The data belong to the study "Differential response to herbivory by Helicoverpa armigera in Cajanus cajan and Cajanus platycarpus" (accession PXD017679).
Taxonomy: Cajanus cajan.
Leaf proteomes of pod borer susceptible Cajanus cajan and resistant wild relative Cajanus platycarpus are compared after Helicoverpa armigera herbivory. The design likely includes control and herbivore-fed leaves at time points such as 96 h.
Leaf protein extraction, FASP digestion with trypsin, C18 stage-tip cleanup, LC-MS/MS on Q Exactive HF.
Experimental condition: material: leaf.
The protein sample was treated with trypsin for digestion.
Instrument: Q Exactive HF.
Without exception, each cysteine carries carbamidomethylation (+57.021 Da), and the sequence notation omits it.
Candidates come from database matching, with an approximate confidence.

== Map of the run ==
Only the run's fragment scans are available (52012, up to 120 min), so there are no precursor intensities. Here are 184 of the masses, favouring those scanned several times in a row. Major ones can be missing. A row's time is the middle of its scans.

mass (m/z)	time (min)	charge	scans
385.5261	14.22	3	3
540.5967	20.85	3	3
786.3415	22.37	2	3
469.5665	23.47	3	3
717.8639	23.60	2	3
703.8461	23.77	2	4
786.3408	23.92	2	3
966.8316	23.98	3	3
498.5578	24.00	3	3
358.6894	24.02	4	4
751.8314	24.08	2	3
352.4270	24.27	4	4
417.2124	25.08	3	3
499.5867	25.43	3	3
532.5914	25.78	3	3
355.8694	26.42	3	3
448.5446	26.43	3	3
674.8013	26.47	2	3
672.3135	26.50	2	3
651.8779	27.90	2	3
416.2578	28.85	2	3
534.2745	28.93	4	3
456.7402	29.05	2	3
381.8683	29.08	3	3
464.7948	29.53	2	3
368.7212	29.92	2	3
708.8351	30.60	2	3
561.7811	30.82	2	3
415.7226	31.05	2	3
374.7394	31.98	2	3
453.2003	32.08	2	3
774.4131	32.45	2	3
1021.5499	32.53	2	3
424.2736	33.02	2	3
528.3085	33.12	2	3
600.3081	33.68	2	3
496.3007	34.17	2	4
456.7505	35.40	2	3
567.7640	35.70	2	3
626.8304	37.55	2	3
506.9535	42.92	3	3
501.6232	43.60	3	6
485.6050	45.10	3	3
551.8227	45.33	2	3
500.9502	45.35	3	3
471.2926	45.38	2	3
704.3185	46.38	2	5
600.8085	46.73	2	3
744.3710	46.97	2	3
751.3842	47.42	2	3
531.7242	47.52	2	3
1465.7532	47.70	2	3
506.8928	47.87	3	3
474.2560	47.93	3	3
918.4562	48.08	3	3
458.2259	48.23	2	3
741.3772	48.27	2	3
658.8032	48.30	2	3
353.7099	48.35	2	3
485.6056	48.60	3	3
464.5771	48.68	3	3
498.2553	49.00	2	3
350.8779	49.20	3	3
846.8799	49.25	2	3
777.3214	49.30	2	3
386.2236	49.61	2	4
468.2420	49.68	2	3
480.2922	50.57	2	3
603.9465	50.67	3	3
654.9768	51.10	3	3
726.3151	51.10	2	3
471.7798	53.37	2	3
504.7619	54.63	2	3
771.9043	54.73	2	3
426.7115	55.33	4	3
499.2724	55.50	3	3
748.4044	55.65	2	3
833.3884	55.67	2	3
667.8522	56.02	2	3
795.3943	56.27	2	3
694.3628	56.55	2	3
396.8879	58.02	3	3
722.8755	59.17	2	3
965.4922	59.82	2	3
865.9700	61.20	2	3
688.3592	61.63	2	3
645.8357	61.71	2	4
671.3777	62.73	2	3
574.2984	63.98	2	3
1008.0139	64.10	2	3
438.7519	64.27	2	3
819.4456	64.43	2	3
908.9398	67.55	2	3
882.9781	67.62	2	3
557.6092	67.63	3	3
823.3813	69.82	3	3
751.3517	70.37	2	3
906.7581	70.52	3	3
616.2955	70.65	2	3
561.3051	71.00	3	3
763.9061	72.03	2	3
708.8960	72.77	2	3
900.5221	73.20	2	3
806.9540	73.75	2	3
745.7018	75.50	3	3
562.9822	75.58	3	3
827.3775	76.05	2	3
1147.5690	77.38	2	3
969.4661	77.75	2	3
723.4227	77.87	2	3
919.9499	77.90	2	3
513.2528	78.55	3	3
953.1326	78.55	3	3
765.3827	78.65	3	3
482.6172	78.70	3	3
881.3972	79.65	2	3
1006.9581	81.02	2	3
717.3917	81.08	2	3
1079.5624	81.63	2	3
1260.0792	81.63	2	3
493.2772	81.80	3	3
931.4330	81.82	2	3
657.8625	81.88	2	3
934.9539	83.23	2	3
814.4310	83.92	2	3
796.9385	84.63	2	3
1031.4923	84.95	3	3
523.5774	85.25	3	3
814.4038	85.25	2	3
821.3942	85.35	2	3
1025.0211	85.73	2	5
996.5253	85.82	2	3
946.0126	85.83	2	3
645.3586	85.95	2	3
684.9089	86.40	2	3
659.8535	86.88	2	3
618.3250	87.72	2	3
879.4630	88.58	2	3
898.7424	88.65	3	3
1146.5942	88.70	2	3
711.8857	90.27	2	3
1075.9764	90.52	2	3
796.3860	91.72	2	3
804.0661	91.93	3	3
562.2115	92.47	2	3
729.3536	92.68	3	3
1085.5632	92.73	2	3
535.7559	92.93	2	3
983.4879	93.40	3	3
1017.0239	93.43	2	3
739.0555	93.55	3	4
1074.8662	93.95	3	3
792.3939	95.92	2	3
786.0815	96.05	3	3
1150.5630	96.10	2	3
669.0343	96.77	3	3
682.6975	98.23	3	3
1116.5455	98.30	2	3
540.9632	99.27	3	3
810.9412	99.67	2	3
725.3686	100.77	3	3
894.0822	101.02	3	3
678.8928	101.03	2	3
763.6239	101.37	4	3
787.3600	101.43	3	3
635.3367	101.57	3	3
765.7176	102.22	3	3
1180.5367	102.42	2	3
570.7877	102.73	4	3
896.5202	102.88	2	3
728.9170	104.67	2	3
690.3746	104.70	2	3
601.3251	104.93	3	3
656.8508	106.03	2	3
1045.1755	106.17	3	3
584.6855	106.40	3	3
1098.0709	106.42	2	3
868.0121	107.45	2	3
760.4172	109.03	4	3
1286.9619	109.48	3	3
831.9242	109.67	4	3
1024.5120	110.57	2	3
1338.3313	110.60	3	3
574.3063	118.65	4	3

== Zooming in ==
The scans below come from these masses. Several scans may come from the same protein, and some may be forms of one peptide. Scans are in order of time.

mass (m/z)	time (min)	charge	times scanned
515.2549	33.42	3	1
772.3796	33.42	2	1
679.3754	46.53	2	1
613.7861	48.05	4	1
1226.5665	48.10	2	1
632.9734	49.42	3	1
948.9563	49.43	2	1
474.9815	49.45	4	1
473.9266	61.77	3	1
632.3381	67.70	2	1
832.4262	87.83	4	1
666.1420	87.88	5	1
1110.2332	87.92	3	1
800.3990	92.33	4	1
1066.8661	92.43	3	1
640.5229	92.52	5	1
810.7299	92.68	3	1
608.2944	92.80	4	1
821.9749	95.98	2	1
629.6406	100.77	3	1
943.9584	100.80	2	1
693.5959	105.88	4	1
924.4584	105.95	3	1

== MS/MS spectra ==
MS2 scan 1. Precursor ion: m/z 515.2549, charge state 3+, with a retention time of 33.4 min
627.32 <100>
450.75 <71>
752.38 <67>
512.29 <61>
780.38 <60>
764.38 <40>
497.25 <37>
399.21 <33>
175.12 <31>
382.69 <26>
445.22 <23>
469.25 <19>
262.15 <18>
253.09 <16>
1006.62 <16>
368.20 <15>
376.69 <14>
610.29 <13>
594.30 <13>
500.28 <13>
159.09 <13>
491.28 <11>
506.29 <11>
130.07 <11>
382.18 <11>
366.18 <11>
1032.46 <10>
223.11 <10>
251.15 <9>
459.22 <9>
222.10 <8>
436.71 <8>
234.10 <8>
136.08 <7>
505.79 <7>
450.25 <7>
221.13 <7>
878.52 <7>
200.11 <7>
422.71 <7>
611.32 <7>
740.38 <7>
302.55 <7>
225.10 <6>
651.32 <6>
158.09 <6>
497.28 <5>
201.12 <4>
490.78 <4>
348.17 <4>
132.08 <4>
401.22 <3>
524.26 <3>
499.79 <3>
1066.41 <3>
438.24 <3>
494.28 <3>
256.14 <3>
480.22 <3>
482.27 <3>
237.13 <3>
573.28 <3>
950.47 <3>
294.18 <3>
Ions assigned: 175.12 is y1 | 262.15 is y2 | 399.21 is y3 | 200.11 is y3++ | 512.29 is y4 | 627.32 is y5 | 764.38 is y6 | 382.69 is y6++ | 950.47 is y7 | 524.26 is y8++ | 368.20 is b4 | 497.25 is b5 | 594.30 is b6 | 780.38 is b7 | 459.22 is b8++ | 1032.46 is b9 | 573.28 is b10++ | 158.09 is y1-NH3 | 382.18 is y3-NH3 | 494.28 is y4-H2O | 610.29 is y5-NH3 | 480.22 is b5-NH3 | 469.25 is a5 | 752.38 is a7 | 225.10 is int HS | 251.15 is int IH | 253.09 is int HD | 366.18 is int HDI | 159.09 is immonium W
Assignment: GGPREPWHDIHSR
Confidence in the match: very high
From: Phospholipase D (KK1_003054, A0A151SPP5)

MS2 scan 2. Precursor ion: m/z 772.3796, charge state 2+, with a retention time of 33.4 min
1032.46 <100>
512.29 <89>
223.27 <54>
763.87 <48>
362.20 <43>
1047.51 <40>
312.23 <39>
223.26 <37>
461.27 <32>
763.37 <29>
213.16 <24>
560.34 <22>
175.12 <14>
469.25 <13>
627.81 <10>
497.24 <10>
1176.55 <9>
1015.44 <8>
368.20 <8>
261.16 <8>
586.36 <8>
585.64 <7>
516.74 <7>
The same neutral mass as scan 1, in a different charge state and at about the same time. Recurring here: that scan's b4, b5, b9, y1 and y4.
Ions assigned: 175.12 is y1 | 512.29 is y4 | 1047.51 is y8 | 1176.55 is y9 | 368.20 is b4 | 497.24 is b5 | 1032.46 is b9 | 516.74 is b9++ | 1015.44 is b9-NH3 | 469.25 is a5 | 763.37 is precursor-H2O++ | 763.87 is precursor-NH3++
Assignment: GGPREPWHDIHSR
Confidence in the match: high
From: Phospholipase D (KK1_003054, A0A151SPP5)

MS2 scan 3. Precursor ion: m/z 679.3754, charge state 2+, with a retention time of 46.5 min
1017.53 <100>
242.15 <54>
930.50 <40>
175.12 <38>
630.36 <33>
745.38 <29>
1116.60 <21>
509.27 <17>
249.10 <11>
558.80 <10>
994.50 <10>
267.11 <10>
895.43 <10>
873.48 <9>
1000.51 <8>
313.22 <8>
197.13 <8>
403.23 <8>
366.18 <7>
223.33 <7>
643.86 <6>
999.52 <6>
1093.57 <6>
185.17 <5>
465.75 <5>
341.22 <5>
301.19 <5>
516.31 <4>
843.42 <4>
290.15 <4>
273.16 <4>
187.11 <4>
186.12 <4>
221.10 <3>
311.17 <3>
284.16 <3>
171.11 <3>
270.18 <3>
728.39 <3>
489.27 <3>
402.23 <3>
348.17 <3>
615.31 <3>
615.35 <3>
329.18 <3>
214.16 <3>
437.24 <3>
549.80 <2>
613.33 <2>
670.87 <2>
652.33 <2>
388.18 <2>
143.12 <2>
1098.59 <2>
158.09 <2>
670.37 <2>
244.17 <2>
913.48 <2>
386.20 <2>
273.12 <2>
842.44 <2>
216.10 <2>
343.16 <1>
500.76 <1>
Ions assigned: 175.12 is y1 | 290.15 is y2 | 403.23 is y3 | 516.31 is y4 | 630.36 is y5 | 745.38 is y6 | 873.48 is y7 | 437.24 is y7++ | 930.50 is y8 | 465.75 is y8++ | 1017.53 is y9 | 509.27 is y9++ | 1116.60 is y10 | 558.80 is y10++ | 615.35 is y11++ | 643.86 is y12++ | 242.15 is b3 | 341.22 is b4 | 728.39 is b8 | 842.44 is b9 | 158.09 is y1-NH3 | 273.12 is y2-NH3 | 386.20 is y3-NH3 | 613.33 is y5-NH3 | 913.48 is y8-NH3 | 999.52 is y9-H2O | 1000.51 is y9-NH3 | 500.76 is y9-NH3++ | 1098.59 is y10-H2O | 549.80 is y10-H2O++ | 214.16 is a3 | 313.22 is a4 | 670.37 is precursor-H2O++ | 670.87 is precursor-NH3++ | 143.12 is int GL-CO | 171.11 is int GL | 186.12 is int GK | 187.11 is int VS | 270.18 is int GLV | 273.16 is int SGK | 343.16 is int DNI | 388.18 is int SGKD
Assignment: AGLVSGKDNIIDR
Confidence in the match: very high
From: Phospholipase D (KK1_003054, A0A151SPP5)
Probable co-eluting peptide: EHVVGWYSTGPK, charge 2, m/z 680.34; its peaks: 244.17 is y2 | 267.11 is b2 | 301.19 is y3 | 366.18 is b3 | 402.23 is y4 | 489.27 is y5 | 652.33 is y6 | 895.43 is y8 | 994.50 is y9 | 1093.57 is y10

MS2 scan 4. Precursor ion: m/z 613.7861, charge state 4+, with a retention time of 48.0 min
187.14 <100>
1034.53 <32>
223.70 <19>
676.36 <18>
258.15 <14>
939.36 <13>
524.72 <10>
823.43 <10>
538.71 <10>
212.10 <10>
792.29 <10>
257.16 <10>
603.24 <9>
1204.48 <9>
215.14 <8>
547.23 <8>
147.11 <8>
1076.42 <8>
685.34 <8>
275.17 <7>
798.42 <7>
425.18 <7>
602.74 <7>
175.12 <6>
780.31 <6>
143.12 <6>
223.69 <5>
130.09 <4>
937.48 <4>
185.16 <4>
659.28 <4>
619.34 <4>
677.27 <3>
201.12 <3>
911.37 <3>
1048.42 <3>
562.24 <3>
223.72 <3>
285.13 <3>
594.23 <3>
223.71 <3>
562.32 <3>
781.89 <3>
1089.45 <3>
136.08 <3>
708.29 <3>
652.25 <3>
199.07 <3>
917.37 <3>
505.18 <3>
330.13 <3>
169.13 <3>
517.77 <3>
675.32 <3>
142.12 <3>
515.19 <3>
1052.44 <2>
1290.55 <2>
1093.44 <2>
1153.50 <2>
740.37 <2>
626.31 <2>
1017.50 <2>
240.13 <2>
Ions assigned: 147.11 is y1 | 275.17 is y2 | 562.32 is y5 | 619.34 is y6 | 676.36 is y7 | 823.43 is y8 | 937.48 is y9 | 1034.53 is y10 | 517.77 is y10++ | 215.14 is b2 | 1290.55 is b11 | 130.09 is y1-NH3 | 257.16 is y2-H2O | 258.15 is y2-NH3 | 1017.50 is y10-NH3 | 187.14 is a2 | 201.12 is int SI | 212.10 is int PN | 285.13 is int FH | 425.18 is int DTAH | 505.18 is int HHDD | 515.19 is int HDDF
Assignment: TLDTAHHDDFHQPNFGGSSIQK
Confidence in the match: very high
From: Phospholipase D (KK1_003054, A0A151SPP5)

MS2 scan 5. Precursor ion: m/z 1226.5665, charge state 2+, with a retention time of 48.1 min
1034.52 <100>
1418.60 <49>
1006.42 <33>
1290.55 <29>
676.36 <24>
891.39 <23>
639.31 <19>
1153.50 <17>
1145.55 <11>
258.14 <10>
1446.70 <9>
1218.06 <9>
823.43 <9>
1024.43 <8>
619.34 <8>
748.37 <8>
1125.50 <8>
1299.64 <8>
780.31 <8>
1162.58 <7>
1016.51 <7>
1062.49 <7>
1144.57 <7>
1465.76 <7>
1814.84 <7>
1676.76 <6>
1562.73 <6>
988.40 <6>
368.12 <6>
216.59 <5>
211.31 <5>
The same neutral mass as scan 4, in a different charge state and at about the same time. Shared peaks include that scan's b11, y6, y7, y8 and y10.
Ions assigned: 619.34 is y6 | 676.36 is y7 | 823.43 is y8 | 1034.52 is y10 | 1162.58 is y11 | 1299.64 is y12 | 1446.70 is y13 | 1676.76 is y15 | 639.31 is b6 | 891.39 is b8 | 1006.42 is b9 | 1153.50 is b10 | 1290.55 is b11 | 1418.60 is b12 | 258.14 is y2-NH3 | 1016.51 is y10-H2O | 1144.57 is y11-H2O | 1145.55 is y11-NH3 | 988.40 is b9-H2O | 1024.43 is b19-NH3++ | 1125.50 is a10 | 1218.06 is precursor-NH3++ | 368.12 is int HDD
Assignment: TLDTAHHDDFHQPNFGGSSIQK
Confidence in the match: high
From: Phospholipase D (KK1_003054, A0A151SPP5)

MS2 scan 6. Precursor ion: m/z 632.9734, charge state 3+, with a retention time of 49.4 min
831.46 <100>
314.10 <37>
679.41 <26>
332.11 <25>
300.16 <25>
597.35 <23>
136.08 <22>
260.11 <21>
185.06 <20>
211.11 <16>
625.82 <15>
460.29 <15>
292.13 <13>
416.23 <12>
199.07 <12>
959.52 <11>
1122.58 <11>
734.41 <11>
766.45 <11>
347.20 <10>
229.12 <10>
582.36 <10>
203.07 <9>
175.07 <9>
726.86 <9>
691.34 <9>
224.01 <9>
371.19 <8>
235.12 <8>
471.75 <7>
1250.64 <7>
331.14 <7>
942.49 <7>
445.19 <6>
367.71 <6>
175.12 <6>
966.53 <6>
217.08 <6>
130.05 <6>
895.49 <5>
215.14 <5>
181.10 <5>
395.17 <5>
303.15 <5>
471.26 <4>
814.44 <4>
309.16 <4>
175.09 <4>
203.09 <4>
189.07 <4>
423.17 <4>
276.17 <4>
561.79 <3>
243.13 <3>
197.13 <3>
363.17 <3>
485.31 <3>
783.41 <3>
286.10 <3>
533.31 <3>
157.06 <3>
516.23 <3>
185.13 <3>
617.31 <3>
Ions assigned: 175.12 is y1 | 276.17 is y2 | 347.20 is y3 | 460.29 is y4 | 597.35 is y5 | 734.41 is y6 | 367.71 is y6++ | 831.46 is y7 | 416.23 is y7++ | 959.52 is y8 | 1122.58 is y9 | 561.79 is y9++ | 1250.64 is y11 | 625.82 is y11++ | 691.34 is y12++ | 726.86 is y13++ | 783.41 is y14++ | 203.07 is b2 | 332.11 is b3 | 445.19 is b4 | 516.23 is b5 | 814.44 is y7-NH3 | 942.49 is y8-NH3 | 471.26 is y8-H2O++ | 471.75 is y8-NH3++ | 617.31 is y11-NH3++ | 185.06 is b2-H2O | 314.10 is b3-H2O | 175.07 is a2 | 175.09 is int AM-CO | 185.13 is int IA | 189.07 is int MG | 199.07 is int SE-H2O | 203.09 is int AM | 215.14 is int EI-CO | 217.08 is int SE | 235.12 is int PH | 243.13 is int EI | 260.11 is int AMG | 292.13 is int YQ | 331.14 is int AMGA | 363.17 is int AYQ | 423.17 is int MGAY | 136.08 is immonium Y
Assignment: DSEIAMGAYQPHHLATR
Confidence in the match: very high
From: Phospholipase D (KK1_003054, A0A151SPP5)

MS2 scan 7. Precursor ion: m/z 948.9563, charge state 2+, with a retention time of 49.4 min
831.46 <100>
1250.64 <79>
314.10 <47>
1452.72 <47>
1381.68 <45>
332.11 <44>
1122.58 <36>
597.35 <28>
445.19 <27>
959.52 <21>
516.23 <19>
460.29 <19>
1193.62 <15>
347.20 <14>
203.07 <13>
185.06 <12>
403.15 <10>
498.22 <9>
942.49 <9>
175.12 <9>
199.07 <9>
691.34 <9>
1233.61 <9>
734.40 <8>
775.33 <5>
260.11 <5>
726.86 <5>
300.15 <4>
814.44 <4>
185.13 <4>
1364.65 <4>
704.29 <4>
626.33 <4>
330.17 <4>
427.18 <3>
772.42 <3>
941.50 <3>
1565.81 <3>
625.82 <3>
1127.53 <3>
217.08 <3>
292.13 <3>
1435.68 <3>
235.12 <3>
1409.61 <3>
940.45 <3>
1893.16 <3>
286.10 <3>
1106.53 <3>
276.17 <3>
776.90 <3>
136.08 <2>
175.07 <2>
The same neutral mass as scan 6, at another charge and at about the same time. The peaks in common include that scan's y6, y7, y8, y9, y11, y11++, y12++ and y13++.
Ions assigned: 175.12 is y1 | 276.17 is y2 | 347.20 is y3 | 460.29 is y4 | 597.35 is y5 | 734.40 is y6 | 831.46 is y7 | 959.52 is y8 | 1122.58 is y9 | 1193.62 is y10 | 1250.64 is y11 | 625.82 is y11++ | 1381.68 is y12 | 691.34 is y12++ | 1452.72 is y13 | 726.86 is y13++ | 1565.81 is y14 | 203.07 is b2 | 332.11 is b3 | 445.19 is b4 | 516.23 is b5 | 704.29 is b7 | 775.33 is b8 | 814.44 is y7-NH3 | 941.50 is y8-H2O | 942.49 is y8-NH3 | 1233.61 is y11-NH3 | 1364.65 is y12-NH3 | 1435.68 is y13-NH3 | 185.06 is b2-H2O | 314.10 is b3-H2O | 427.18 is b4-H2O | 498.22 is b5-H2O | 175.07 is a2 | 185.13 is int IA | 199.07 is int SE-H2O | 217.08 is int SE | 235.12 is int PH | 260.11 is int AMG | 292.13 is int YQ | 330.17 is int SEI | 136.08 is immonium Y | 626.33 is y11++ isotope
Assignment: DSEIAMGAYQPHHLATR
Confidence in the match: very high
From: Phospholipase D (KK1_003054, A0A151SPP5)

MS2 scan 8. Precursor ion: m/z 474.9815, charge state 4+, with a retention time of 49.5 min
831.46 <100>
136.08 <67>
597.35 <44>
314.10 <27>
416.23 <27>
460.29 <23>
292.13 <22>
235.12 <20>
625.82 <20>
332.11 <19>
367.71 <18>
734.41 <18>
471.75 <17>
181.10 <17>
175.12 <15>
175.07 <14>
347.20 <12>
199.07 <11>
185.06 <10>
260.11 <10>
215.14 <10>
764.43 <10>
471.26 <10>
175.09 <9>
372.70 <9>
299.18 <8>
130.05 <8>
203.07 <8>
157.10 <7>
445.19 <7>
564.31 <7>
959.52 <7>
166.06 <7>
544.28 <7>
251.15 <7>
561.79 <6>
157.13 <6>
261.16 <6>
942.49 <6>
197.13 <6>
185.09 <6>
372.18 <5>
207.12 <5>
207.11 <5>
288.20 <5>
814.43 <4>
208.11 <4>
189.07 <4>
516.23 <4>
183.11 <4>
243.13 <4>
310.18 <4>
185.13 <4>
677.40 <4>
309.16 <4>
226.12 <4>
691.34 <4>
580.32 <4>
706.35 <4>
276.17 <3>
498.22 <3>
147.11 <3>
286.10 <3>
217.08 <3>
The same neutral mass as scan 7, at another charge and at about the same time. Recurring here: scan 7's y3, y4, y5, y6, y7, y8, y11++ and y12++.
Ions assigned: 175.12 is y1 | 276.17 is y2 | 347.20 is y3 | 460.29 is y4 | 597.35 is y5 | 299.18 is y5++ | 734.41 is y6 | 367.71 is y6++ | 831.46 is y7 | 416.23 is y7++ | 959.52 is y8 | 561.79 is y9++ | 625.82 is y11++ | 691.34 is y12++ | 203.07 is b2 | 332.11 is b3 | 445.19 is b4 | 516.23 is b5 | 580.32 is y5-NH3 | 814.43 is y7-NH3 | 942.49 is y8-NH3 | 471.26 is y8-H2O++ | 471.75 is y8-NH3++ | 185.06 is b2-H2O | 314.10 is b3-H2O | 498.22 is b5-H2O | 175.07 is a2 | 157.13 is int IA-CO | 185.13 is int IA | 189.07 is int MG | 199.07 is int SE-H2O | 207.12 is int PH-CO | 215.14 is int EI-CO | 217.08 is int SE | 226.12 is int QP | 235.12 is int PH | 243.13 is int EI | 251.15 is int HL | 260.11 is int AMG | 292.13 is int YQ | 372.18 is int PHH | 136.08 is immonium Y
Assignment: DSEIAMGAYQPHHLATR
Confidence in the match: very high
From: Phospholipase D (KK1_003054, A0A151SPP5)

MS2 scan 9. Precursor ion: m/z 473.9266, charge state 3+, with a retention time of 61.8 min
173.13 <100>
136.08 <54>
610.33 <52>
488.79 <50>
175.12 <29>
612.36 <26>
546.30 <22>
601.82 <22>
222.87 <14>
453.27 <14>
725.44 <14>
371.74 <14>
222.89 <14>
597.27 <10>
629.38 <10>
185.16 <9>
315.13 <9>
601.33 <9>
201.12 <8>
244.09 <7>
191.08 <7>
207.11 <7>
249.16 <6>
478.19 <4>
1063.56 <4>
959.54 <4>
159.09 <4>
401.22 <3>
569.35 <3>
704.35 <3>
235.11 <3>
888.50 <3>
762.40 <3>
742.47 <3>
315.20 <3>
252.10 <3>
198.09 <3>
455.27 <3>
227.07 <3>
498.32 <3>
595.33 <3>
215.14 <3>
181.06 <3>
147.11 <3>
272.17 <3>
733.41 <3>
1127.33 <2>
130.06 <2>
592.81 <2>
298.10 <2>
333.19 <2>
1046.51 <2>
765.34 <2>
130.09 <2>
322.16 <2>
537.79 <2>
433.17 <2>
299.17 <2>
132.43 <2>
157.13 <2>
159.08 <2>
Ions assigned: 175.12 is y1 | 629.38 is y5 | 315.20 is y5++ | 742.47 is y6 | 371.74 is y6++ | 453.27 is y7++ | 488.79 is y8++ | 546.30 is y9++ | 610.33 is y10++ | 201.12 is b2 | 498.32 is y4-NH3 | 612.36 is y5-NH3 | 725.44 is y6-NH3 | 888.50 is y7-NH3 | 959.54 is y8-NH3 | 537.79 is y9-NH3++ | 601.33 is y10-H2O++ | 601.82 is y10-NH3++ | 173.13 is a2 | 207.11 is int AY-CO | 235.11 is int AY | 244.09 is int QD | 299.17 is int INA | 315.13 is int QDA | 455.27 is int NAIR | 478.19 is int QDAY | 136.08 is immonium Y
Assignment: SIQDAYINAIRR
Confidence in the match: very high
From: Phospholipase D (KK1_003054, A0A151SPP5)

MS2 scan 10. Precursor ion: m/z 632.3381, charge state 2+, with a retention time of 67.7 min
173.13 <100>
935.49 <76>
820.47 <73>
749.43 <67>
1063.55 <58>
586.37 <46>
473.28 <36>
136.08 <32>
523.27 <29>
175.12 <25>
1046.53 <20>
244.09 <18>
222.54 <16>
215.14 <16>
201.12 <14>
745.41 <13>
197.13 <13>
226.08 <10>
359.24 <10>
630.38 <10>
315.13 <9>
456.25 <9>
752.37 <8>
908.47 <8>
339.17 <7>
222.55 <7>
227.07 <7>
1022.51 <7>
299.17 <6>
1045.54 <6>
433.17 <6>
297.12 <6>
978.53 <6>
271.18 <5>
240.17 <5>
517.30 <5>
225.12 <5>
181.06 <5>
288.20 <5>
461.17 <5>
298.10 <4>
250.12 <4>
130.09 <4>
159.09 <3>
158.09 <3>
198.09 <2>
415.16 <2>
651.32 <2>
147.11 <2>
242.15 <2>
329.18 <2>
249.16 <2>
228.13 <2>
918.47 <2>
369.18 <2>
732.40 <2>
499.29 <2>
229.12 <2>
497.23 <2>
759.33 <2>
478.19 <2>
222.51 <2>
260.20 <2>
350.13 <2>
Against scan 9, the neutral mass is about 156.10 Da lighter. The peaks in common include scan 9's b2 and y1. Shifted by that mass: that scan's y5 to 473.28 (y4 here), y6 to 586.37 (y5 here).
Ions assigned: 175.12 is y1 | 288.20 is y2 | 359.24 is y3 | 473.28 is y4 | 586.37 is y5 | 749.43 is y6 | 820.47 is y7 | 935.49 is y8 | 1063.55 is y9 | 201.12 is b2 | 329.18 is b3 | 158.09 is y1-NH3 | 271.18 is y2-NH3 | 456.25 is y4-NH3 | 732.40 is y6-NH3 | 918.47 is y8-NH3 | 1045.54 is y9-H2O | 1046.53 is y9-NH3 | 523.27 is y9-H2O++ | 497.23 is b5-H2O | 173.13 is a2 | 228.13 is int IN | 242.15 is int IQ | 244.09 is int QD | 299.17 is int INA | 315.13 is int QDA | 350.13 is int DAY | 478.19 is int QDAY | 136.08 is immonium Y
Assignment: SIQDAYINAIR
Confidence in the match: very high
From: Phospholipase D (KK1_003054, A0A151SPP5)
Probable co-eluting peptide: ELNYDLEQLK, charge 2, m/z 632.82; its peaks: 147.11 is y1 | 260.20 is y2 | 517.30 is y4 | 630.38 is y5 | 745.41 is y6 | 908.47 is y7 | 1022.51 is y8

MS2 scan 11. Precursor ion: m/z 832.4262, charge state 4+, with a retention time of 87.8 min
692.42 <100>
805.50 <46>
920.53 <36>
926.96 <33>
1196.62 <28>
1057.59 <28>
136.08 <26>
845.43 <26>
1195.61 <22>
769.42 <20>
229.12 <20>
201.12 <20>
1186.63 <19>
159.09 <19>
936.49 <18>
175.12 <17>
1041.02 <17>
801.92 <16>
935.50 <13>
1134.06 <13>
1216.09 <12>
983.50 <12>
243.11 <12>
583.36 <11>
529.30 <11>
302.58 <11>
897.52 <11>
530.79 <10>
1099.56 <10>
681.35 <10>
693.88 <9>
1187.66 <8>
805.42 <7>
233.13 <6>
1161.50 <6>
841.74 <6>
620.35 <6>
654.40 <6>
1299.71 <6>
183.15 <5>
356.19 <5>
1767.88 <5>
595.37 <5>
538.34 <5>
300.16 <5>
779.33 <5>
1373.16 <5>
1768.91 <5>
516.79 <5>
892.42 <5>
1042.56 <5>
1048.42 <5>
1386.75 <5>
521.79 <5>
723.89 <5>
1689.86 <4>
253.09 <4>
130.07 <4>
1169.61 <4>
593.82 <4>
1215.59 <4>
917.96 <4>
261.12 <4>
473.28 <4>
Ions assigned: 175.12 is y1 | 538.34 is y4 | 595.37 is y5 | 692.42 is y6 | 805.50 is y7 | 920.53 is y8 | 1057.59 is y9 | 529.30 is y9++ | 1186.63 is y10 | 593.82 is y10++ | 1299.71 is y11 | 1386.75 is y12 | 693.88 is y12++ | 801.92 is y14++ | 1689.86 is y15 | 845.43 is y15++ | 926.96 is y16++ | 983.50 is y17++ | 1041.02 is y18++ | 1134.06 is y19++ | 1215.59 is y20++ | 583.36 is b5 | 654.40 is b6 | 769.42 is b7 | 897.52 is b8 | 530.79 is b9++ | 681.35 is b11++ | 1169.61 is y10-NH3 | 917.96 is y16-H2O++ | 1042.56 is b9-H2O | 521.79 is b9-H2O++ | 201.12 is int SL | 243.11 is int NQ | 253.09 is int HD | 356.19 is int NQI | 136.08 is immonium Y | 159.09 is immonium W
Assignment: KVNQIADKYWDLYSSESLEHDLPGHLLR
Confidence in the match: very high
From: Phospholipase D (KK1_003054, A0A151SPP5)
Probable co-eluting peptide: VEAAEVKPTPFQPYSEVFGLQR, charge 3, m/z 831.43; its peaks: 229.12 is b2 | 300.16 is b3 | 473.28 is y4 | 620.35 is y5 | 935.50 is y8 | 1195.61 is y10

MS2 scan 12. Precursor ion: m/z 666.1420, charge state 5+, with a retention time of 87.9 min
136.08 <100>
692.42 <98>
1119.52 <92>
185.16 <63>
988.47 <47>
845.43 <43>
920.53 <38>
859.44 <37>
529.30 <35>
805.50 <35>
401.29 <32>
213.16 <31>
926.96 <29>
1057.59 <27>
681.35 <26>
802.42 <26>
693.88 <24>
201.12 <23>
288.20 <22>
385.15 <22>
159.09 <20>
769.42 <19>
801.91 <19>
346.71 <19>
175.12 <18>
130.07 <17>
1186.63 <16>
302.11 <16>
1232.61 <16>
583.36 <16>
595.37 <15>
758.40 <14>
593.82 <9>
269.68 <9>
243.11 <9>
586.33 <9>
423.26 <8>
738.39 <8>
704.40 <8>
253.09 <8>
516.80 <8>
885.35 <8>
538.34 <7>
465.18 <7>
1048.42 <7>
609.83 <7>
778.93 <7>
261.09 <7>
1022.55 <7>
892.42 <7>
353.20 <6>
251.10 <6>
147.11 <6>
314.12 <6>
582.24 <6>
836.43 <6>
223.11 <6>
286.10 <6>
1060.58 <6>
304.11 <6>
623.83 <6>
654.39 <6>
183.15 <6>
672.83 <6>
Same neutral mass as scan 11, in a different charge state and at about the same time. Recurring here: scan 11's y9, y9++, y10, y10++, y12++, y14++, y15++ and y16++.
Ions assigned: 175.12 is y1 | 288.20 is y2 | 401.29 is y3 | 538.34 is y4 | 269.68 is y4++ | 595.37 is y5 | 692.42 is y6 | 346.71 is y6++ | 805.50 is y7 | 920.53 is y8 | 1057.59 is y9 | 529.30 is y9++ | 353.20 is y9+++ | 1186.63 is y10 | 593.82 is y10++ | 693.88 is y12++ | 758.40 is y13++ | 801.91 is y14++ | 845.43 is y15++ | 926.96 is y16++ | 583.36 is b5 | 654.39 is b6 | 769.42 is b7 | 1060.58 is b9 | 623.83 is b10++ | 681.35 is b11++ | 836.43 is y15-H2O++ | 672.83 is b11-NH3++ | 201.12 is int SL | 223.11 is int YS-CO | 243.11 is int NQ | 251.10 is int YS | 253.09 is int HD | 286.10 is int SSE-H2O | 302.11 is int WD | 304.11 is int SSE | 465.18 is int YWD | 136.08 is immonium Y | 159.09 is immonium W | 802.42 is y14++ isotope
Assignment: KVNQIADKYWDLYSSESLEHDLPGHLLR
Confidence in the match: very high
From: Phospholipase D (KK1_003054, A0A151SPP5)

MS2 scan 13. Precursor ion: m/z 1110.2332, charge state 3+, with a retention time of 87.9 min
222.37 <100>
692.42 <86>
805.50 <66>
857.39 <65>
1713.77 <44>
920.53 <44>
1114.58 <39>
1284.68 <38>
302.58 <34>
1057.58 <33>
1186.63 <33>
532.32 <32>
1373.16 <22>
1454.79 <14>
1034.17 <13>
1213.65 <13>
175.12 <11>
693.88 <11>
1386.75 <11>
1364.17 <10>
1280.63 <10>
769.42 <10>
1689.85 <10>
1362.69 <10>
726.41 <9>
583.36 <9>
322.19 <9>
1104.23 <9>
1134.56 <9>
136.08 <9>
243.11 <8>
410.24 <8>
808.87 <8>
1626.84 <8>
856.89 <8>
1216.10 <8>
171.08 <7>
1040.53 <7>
Ions assigned: 175.12 is y1 | 692.42 is y6 | 805.50 is y7 | 920.53 is y8 | 1057.58 is y9 | 1186.63 is y10 | 1386.75 is y12 | 693.88 is y12++ | 1689.85 is y15 | 583.36 is b5 | 769.42 is b7 | 1364.17 is y23-NH3++ | 136.08 is immonium Y
Assignment: KVNQIADKYWDLYSSESLEHDLPGHLLR selected as M+2
Confidence in the match: high
From: Phospholipase D (KK1_003054, A0A151SPP5)

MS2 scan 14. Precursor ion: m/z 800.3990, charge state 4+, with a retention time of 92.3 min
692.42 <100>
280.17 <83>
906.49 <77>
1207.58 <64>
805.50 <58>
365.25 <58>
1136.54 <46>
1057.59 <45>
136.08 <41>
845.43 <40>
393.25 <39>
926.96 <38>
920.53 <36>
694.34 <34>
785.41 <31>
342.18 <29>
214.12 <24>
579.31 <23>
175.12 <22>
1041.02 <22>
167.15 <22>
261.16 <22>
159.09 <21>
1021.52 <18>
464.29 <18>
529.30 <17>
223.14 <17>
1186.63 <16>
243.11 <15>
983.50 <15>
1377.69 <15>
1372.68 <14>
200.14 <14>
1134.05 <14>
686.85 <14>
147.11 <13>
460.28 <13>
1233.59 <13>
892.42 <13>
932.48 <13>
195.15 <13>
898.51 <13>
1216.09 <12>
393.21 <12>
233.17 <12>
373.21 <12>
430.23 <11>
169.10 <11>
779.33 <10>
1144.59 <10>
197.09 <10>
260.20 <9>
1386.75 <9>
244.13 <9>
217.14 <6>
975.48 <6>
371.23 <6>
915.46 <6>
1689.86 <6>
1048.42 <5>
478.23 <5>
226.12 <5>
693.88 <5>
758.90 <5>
Relative to scan 12, this peptide measures about 128.11 Da lighter. The peaks in common include scan 12's y7, y8, y9, y9++, y10, y12++, y15++ and y16++. Shifted by that mass: scan 12's b9 to 932.48 (b8 here).
Ions assigned: 175.12 is y1 | 692.42 is y6 | 805.50 is y7 | 920.53 is y8 | 1057.59 is y9 | 529.30 is y9++ | 1186.63 is y10 | 1386.75 is y12 | 693.88 is y12++ | 1689.86 is y15 | 845.43 is y15++ | 926.96 is y16++ | 983.50 is y17++ | 1041.02 is y18++ | 1134.05 is y19++ | 1372.68 is y23++ | 214.12 is b2 | 342.18 is b3 | 932.48 is b8 | 1233.59 is b10 | 261.16 is y4-NH3++ | 197.09 is b2-NH3 | 243.11 is int NQ | 244.13 is int DK | 478.23 is int ADKY | 136.08 is immonium Y | 159.09 is immonium W
Assignment: VNQIADKYWDLYSSESLEHDLPGHLLR
Confidence in the match: very high
From: Phospholipase D (KK1_003054, A0A151SPP5)

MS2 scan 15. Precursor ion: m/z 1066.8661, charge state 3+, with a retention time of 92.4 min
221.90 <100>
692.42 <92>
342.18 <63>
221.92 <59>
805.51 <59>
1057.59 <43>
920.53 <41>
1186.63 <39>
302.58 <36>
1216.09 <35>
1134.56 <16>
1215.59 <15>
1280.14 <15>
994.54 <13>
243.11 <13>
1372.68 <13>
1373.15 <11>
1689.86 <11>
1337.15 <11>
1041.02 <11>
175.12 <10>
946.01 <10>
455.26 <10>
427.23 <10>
The same neutral mass as scan 14, in a different charge state and at about the same time. Recurring here: scan 14's y6, y7, y8, y9, y10, y15, y18++ and y23++.
Ions assigned: 175.12 is y1 | 692.42 is y6 | 805.51 is y7 | 920.53 is y8 | 1057.59 is y9 | 1186.63 is y10 | 1689.86 is y15 | 1041.02 is y18++ | 1215.59 is y20++ | 1337.15 is y22++ | 1372.68 is y23++ | 342.18 is b3 | 455.26 is b4 | 243.11 is int NQ | 427.23 is int NQIA | 1216.09 is y20++ isotope
Assignment: VNQIADKYWDLYSSESLEHDLPGHLLR
Confidence in the match: high
From: Phospholipase D (KK1_003054, A0A151SPP5)

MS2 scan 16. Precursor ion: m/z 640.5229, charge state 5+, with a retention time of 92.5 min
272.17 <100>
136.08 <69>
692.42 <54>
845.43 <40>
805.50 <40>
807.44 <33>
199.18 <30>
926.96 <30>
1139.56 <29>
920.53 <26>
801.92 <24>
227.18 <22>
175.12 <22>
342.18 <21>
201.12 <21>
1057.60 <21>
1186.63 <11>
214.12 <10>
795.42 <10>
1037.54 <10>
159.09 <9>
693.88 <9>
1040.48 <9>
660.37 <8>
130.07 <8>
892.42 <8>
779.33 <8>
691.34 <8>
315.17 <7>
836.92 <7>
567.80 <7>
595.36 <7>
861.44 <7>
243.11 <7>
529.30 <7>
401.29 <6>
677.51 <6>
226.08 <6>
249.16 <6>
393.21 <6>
Same neutral mass as scan 15, at another charge and at about the same time. Recurring here: that scan's b3, y1, y6, y7, y8, y9 and y10.
Ions assigned: 175.12 is y1 | 401.29 is y3 | 595.36 is y5 | 692.42 is y6 | 805.50 is y7 | 920.53 is y8 | 1057.60 is y9 | 529.30 is y9++ | 1186.63 is y10 | 693.88 is y12++ | 801.92 is y14++ | 845.43 is y15++ | 926.96 is y16++ | 214.12 is b2 | 342.18 is b3 | 836.92 is y15-NH3++ | 199.18 is int LL-CO | 201.12 is int SL | 227.18 is int LL | 243.11 is int NQ | 315.17 is int ADK | 136.08 is immonium Y | 159.09 is immonium W
Assignment: VNQIADKYWDLYSSESLEHDLPGHLLR
Confidence in the match: very high
From: Phospholipase D (KK1_003054, A0A151SPP5)

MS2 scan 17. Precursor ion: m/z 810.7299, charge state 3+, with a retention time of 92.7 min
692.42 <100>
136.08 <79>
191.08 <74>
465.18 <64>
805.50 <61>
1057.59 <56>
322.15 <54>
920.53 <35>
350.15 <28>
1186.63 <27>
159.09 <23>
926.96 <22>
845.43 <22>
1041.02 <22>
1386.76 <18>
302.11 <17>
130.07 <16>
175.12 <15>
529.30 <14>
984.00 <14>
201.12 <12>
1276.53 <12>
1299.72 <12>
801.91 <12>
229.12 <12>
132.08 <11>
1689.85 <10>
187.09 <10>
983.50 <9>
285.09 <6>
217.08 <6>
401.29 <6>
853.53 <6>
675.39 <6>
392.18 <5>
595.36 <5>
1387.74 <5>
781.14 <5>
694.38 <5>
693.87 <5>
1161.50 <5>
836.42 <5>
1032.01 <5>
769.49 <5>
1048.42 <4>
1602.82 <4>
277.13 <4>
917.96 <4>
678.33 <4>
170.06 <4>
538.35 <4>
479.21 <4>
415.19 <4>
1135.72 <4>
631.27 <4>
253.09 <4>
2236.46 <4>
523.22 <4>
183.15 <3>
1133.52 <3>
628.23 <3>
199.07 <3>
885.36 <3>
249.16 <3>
Against scan 14, this peptide measures about 768.40 Da lighter. Recurring here: that scan's y10, y12, y12++, y15, y15++, y16++, y17++ and y18++. Shifted by that mass: that scan's b10 to 465.18 (b3 here).
Ions assigned: 175.12 is y1 | 401.29 is y3 | 538.35 is y4 | 595.36 is y5 | 692.42 is y6 | 805.50 is y7 | 920.53 is y8 | 1057.59 is y9 | 529.30 is y9++ | 1186.63 is y10 | 1299.72 is y11 | 1386.76 is y12 | 693.87 is y12++ | 1602.82 is y14 | 801.91 is y14++ | 1689.85 is y15 | 845.43 is y15++ | 926.96 is y16++ | 983.50 is y17++ | 1041.02 is y18++ | 350.15 is b2 | 465.18 is b3 | 675.39 is y6-NH3 | 836.42 is y15-H2O++ | 917.96 is y16-H2O++ | 1032.01 is y18-H2O++ | 322.15 is a2 | 199.07 is int SE-H2O | 201.12 is int SL | 217.08 is int SE | 229.12 is int DL | 253.09 is int HD | 302.11 is int WD | 392.18 is int DLY | 415.19 is int WDL | 479.21 is int DLYS | 136.08 is immonium Y | 159.09 is immonium W | 694.38 is y12++ isotope | 984.00 is y17++ isotope
Assignment: YWDLYSSESLEHDLPGHLLR
Confidence in the match: very high
From: Phospholipase D (KK1_003054, A0A151SPP5)

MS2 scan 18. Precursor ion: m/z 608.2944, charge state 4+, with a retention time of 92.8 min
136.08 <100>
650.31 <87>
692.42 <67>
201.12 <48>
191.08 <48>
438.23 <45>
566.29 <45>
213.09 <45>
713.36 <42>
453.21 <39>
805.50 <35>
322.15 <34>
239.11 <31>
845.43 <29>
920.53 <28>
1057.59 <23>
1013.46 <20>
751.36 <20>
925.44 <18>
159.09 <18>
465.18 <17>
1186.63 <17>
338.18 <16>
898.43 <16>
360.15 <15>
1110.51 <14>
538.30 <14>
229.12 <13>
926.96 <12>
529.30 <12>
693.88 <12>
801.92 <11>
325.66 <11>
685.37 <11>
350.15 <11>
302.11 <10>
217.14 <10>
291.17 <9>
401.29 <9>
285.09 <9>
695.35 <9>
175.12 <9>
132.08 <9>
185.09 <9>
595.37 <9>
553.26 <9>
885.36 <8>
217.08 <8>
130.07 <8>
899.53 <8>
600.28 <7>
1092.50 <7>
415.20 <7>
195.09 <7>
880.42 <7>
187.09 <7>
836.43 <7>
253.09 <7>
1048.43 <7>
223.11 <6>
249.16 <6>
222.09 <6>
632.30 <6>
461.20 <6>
The same neutral mass as scan 17, in a different charge state and at about the same time. Shared peaks include that scan's y8, y9, y9++, y10, y12++, y14++, y15++ and y16++.
Ions assigned: 175.12 is y1 | 401.29 is y3 | 595.37 is y5 | 692.42 is y6 | 805.50 is y7 | 920.53 is y8 | 1057.59 is y9 | 529.30 is y9++ | 1186.63 is y10 | 693.88 is y12++ | 801.92 is y14++ | 845.43 is y15++ | 926.96 is y16++ | 350.15 is b2 | 465.18 is b3 | 685.37 is y12-NH3++ | 836.43 is y15-H2O++ | 322.15 is a2 | 415.20 is int WDL | 136.08 is immonium Y | 159.09 is immonium W
Assignment: YWDLYSSESLEHDLPGHLLR
Confidence in the match: high
From: Phospholipase D (KK1_003054, A0A151SPP5)

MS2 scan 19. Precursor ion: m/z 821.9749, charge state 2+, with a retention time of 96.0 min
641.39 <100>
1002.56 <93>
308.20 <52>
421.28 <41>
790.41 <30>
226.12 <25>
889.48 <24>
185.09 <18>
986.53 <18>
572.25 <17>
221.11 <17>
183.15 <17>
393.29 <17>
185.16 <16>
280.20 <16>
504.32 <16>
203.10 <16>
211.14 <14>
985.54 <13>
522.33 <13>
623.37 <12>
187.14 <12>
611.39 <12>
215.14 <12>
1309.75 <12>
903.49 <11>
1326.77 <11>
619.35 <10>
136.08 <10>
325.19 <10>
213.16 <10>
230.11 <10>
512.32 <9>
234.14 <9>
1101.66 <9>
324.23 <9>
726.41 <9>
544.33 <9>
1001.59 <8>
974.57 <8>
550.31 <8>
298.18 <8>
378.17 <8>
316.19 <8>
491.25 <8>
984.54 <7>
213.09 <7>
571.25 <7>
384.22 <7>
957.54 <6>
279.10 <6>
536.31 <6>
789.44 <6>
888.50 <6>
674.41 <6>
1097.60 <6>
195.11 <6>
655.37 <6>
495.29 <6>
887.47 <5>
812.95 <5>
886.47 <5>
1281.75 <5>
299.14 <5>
Ions assigned: 221.11 is y2 | 544.33 is y5 | 641.39 is y6 | 213.16 is b2 | 384.22 is b4 | 512.32 is b5 | 611.39 is b6 | 726.41 is b7 | 889.48 is b8 | 1002.56 is b9 | 550.31 is b10++ | 1309.75 is b12 | 203.10 is y2-H2O | 316.19 is y3-H2O | 623.37 is y6-H2O | 495.29 is b5-NH3 | 985.54 is b9-NH3 | 185.16 is a2 | 974.57 is a9 | 1281.75 is a12 | 183.15 is int LP-CO | 187.14 is int LT-CO | 195.11 is int PP | 211.14 is int LP | 215.14 is int LT | 279.10 is int DY | 308.20 is int LPP | 324.23 is int PIL | 378.17 is int VDY | 421.28 is int LPPI | 491.25 is int VDYL | 522.33 is int PPILT | 136.08 is immonium Y
Assignment: VLGNKVDYLPPILTT
Confidence in the match: very high
From: Phospholipase D (KK1_003054, A0A151SPP5)

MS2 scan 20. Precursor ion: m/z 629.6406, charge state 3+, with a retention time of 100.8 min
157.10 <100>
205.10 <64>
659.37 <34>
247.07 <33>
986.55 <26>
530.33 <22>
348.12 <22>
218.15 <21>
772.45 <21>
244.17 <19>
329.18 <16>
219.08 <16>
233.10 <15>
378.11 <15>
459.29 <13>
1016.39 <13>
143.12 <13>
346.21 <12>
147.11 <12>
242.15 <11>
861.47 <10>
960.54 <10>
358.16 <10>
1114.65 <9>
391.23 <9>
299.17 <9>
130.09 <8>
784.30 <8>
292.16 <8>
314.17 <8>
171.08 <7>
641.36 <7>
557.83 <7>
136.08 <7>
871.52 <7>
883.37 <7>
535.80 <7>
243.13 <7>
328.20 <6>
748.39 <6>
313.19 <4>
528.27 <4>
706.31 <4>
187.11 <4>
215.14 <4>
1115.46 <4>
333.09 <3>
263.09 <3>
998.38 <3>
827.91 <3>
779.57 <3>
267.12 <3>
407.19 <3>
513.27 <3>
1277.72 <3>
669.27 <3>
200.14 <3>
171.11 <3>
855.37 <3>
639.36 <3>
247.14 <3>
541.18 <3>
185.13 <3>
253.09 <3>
Ions assigned: 147.11 is y1 | 218.15 is y2 | 346.21 is y3 | 459.29 is y4 | 530.33 is y5 | 659.37 is y6 | 772.45 is y7 | 871.52 is y8 | 986.55 is y9 | 1114.65 is y10 | 557.83 is y10++ | 1277.72 is y11 | 639.36 is y11++ | 827.91 is y14++ | 233.10 is b2 | 348.12 is b3 | 1016.39 is b8 | 1115.46 is b9 | 130.09 is y1-NH3 | 200.14 is y2-H2O | 328.20 is y3-H2O | 329.18 is y3-NH3 | 641.36 is y6-H2O | 998.38 is b8-H2O | 205.10 is a2 | 185.13 is int AL | 215.14 is int IE-CO | 219.08 is int MD-CO | 242.15 is int LQ | 243.13 is int IE | 247.07 is int MD | 263.09 is int MM | 292.16 is int YK | 313.19 is int ALQ | 314.17 is int IEA | 378.11 is int MDM | 407.19 is int YKD | 541.18 is int DMMY | 136.08 is immonium Y
Assignment: TMDMMYKDVIEALQAK
Confidence in the match: very high
From: Phospholipase D (KK1_003054, A0A151SPP5)

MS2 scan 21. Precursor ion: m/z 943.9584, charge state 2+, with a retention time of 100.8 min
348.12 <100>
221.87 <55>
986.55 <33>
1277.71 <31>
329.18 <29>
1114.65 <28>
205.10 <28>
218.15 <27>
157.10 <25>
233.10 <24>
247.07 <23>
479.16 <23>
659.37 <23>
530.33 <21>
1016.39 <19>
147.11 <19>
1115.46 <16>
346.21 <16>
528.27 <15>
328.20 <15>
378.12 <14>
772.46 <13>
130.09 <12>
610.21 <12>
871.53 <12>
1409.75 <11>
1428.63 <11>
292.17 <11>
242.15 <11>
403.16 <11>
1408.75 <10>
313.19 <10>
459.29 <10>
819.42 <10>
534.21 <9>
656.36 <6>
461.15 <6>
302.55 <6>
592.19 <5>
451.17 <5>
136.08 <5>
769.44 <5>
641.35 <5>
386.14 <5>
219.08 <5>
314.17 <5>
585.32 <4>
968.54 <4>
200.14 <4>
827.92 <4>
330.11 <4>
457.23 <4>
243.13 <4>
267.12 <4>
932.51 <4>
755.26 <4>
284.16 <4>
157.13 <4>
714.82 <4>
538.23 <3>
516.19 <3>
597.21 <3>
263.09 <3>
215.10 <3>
Same neutral mass as scan 20, in a different charge state and at about the same time. The peaks in common include scan 20's y5, y6, y7, y8, y9, y10, y11 and y14++.
Ions assigned: 147.11 is y1 | 218.15 is y2 | 346.21 is y3 | 459.29 is y4 | 530.33 is y5 | 659.37 is y6 | 772.46 is y7 | 871.53 is y8 | 986.55 is y9 | 1114.65 is y10 | 1277.71 is y11 | 1408.75 is y12 | 827.92 is y14++ | 233.10 is b2 | 348.12 is b3 | 479.16 is b4 | 610.21 is b5 | 1016.39 is b8 | 1115.46 is b9 | 1428.63 is b12 | 714.82 is b12++ | 130.09 is y1-NH3 | 200.14 is y2-H2O | 328.20 is y3-H2O | 329.18 is y3-NH3 | 641.35 is y6-H2O | 968.54 is y9-H2O | 330.11 is b3-H2O | 461.15 is b4-H2O | 592.19 is b5-H2O | 755.26 is b6-H2O | 205.10 is a2 | 451.17 is a4 | 215.10 is int DV | 219.08 is int MD-CO | 242.15 is int LQ | 243.13 is int IE | 247.07 is int MD | 263.09 is int MM | 292.17 is int YK | 313.19 is int ALQ | 314.17 is int IEA | 378.12 is int MDM | 457.23 is int DVIE | 538.23 is int MYKD | 136.08 is immonium Y | 1409.75 is y12 isotope
Assignment: TMDMMYKDVIEALQAK
Confidence in the match: very high
From: Phospholipase D (KK1_003054, A0A151SPP5)

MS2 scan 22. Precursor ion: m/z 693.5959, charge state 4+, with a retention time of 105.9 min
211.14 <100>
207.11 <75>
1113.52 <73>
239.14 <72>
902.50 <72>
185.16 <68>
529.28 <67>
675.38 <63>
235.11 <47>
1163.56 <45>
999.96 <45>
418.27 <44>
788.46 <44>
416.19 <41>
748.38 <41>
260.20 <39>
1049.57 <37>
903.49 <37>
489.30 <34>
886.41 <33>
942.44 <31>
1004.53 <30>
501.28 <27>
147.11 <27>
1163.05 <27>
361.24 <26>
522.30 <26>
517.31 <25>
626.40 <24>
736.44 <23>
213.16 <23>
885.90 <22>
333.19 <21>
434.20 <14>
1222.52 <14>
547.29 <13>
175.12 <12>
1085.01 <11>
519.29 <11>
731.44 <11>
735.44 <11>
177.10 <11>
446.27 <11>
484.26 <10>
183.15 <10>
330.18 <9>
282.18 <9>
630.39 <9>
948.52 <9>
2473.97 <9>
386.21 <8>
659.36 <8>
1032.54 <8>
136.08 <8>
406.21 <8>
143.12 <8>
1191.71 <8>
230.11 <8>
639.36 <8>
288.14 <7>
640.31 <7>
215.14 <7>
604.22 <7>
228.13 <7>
Ions assigned: 175.12 is y1 | 522.30 is y4 | 659.36 is y5 | 330.18 is y5++ | 1004.53 is y8 | 748.38 is y12++ | 885.90 is y14++ | 942.44 is y15++ | 999.96 is y16++ | 1085.01 is y18++ | 1113.52 is y19++ | 1163.05 is y20++ | 213.16 is b2 | 282.18 is b3-H2O | 185.16 is a2 | 228.13 is int GGI | 136.08 is immonium Y | 886.41 is y14++ isotope | 1163.56 is y20++ isotope
Assignment: IVSFVGGIDLCDGRYDTPFHSLFR
Confidence in the match: very high
From: Phospholipase D (KK1_003054, A0A151SPP5)

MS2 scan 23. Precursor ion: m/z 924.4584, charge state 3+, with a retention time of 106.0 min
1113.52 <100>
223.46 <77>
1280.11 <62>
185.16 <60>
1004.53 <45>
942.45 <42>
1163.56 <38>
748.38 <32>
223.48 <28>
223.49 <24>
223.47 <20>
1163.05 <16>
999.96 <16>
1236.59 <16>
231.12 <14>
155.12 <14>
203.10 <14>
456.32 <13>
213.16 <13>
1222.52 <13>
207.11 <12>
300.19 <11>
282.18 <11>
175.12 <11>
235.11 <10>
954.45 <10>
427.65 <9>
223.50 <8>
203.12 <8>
The same neutral mass as scan 22, at another charge and at about the same time. Recurring here: that scan's b2, y1, y8, y12++, y15++, y16++, y19++ and y20++.
Ions assigned: 175.12 is y1 | 1004.53 is y8 | 748.38 is y12++ | 942.45 is y15++ | 999.96 is y16++ | 1113.52 is y19++ | 1163.05 is y20++ | 1236.59 is y21++ | 1280.11 is y22++ | 213.16 is b2 | 300.19 is b3 | 282.18 is b3-H2O | 185.16 is a2 | 207.11 is int SF-CO | 235.11 is int SF | 1163.56 is y20++ isotope
Assignment: IVSFVGGIDLCDGRYDTPFHSLFR
Confidence in the match: high
From: Phospholipase D (KK1_003054, A0A151SPP5)

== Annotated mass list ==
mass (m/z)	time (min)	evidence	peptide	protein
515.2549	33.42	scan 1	GGPREPWHDIHSR	Phospholipase D (A0A151SPP5)
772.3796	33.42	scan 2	GGPREPWHDIHSR	Phospholipase D (A0A151SPP5)
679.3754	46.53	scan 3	AGLVSGKDNIIDR	Phospholipase D (A0A151SPP5)
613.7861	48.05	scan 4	TLDTAHHDDFHQPNFGGSSIQK	Phospholipase D (A0A151SPP5)
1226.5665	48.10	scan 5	TLDTAHHDDFHQPNFGGSSIQK	Phospholipase D (A0A151SPP5)
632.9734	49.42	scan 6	DSEIAMGAYQPHHLATR	Phospholipase D (A0A151SPP5)
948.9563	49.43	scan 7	DSEIAMGAYQPHHLATR	Phospholipase D (A0A151SPP5)
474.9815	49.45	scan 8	DSEIAMGAYQPHHLATR	Phospholipase D (A0A151SPP5)
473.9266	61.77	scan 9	SIQDAYINAIRR	Phospholipase D (A0A151SPP5)
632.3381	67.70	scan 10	SIQDAYINAIR	Phospholipase D (A0A151SPP5)
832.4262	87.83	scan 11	KVNQIADKYWDLYSSESLEHDLPGHLLR	Phospholipase D (A0A151SPP5)
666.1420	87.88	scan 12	KVNQIADKYWDLYSSESLEHDLPGHLLR	Phospholipase D (A0A151SPP5)
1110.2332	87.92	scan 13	KVNQIADKYWDLYSSESLEHDLPGHLLR selected as M+2	Phospholipase D (A0A151SPP5)
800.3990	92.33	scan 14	VNQIADKYWDLYSSESLEHDLPGHLLR	Phospholipase D (A0A151SPP5)
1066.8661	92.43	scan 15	VNQIADKYWDLYSSESLEHDLPGHLLR	Phospholipase D (A0A151SPP5)
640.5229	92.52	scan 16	VNQIADKYWDLYSSESLEHDLPGHLLR	Phospholipase D (A0A151SPP5)
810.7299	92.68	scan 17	YWDLYSSESLEHDLPGHLLR	Phospholipase D (A0A151SPP5)
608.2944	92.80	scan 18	YWDLYSSESLEHDLPGHLLR	Phospholipase D (A0A151SPP5)
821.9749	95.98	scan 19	VLGNKVDYLPPILTT	Phospholipase D (A0A151SPP5)
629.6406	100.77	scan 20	TMDMMYKDVIEALQAK	Phospholipase D (A0A151SPP5)
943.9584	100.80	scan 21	TMDMMYKDVIEALQAK	Phospholipase D (A0A151SPP5)
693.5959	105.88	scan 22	IVSFVGGIDLCDGRYDTPFHSLFR	Phospholipase D (A0A151SPP5)
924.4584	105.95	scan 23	IVSFVGGIDLCDGRYDTPFHSLFR	Phospholipase D (A0A151SPP5)

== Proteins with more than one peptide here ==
- Scans 1, 2, 3, 4, 5, 6, 7, 8, 9, 10, 11, 12, 13, 14, 15, 16, 17, 18, 19, 20, 21, 22 and 23: 12 peptides of Phospholipase D (KK1_003054, A0A151SPP5). These scans cover residues 266-324, 401-425, 507-522, 602-618, 655-682 and 709-723 of its 723 residues.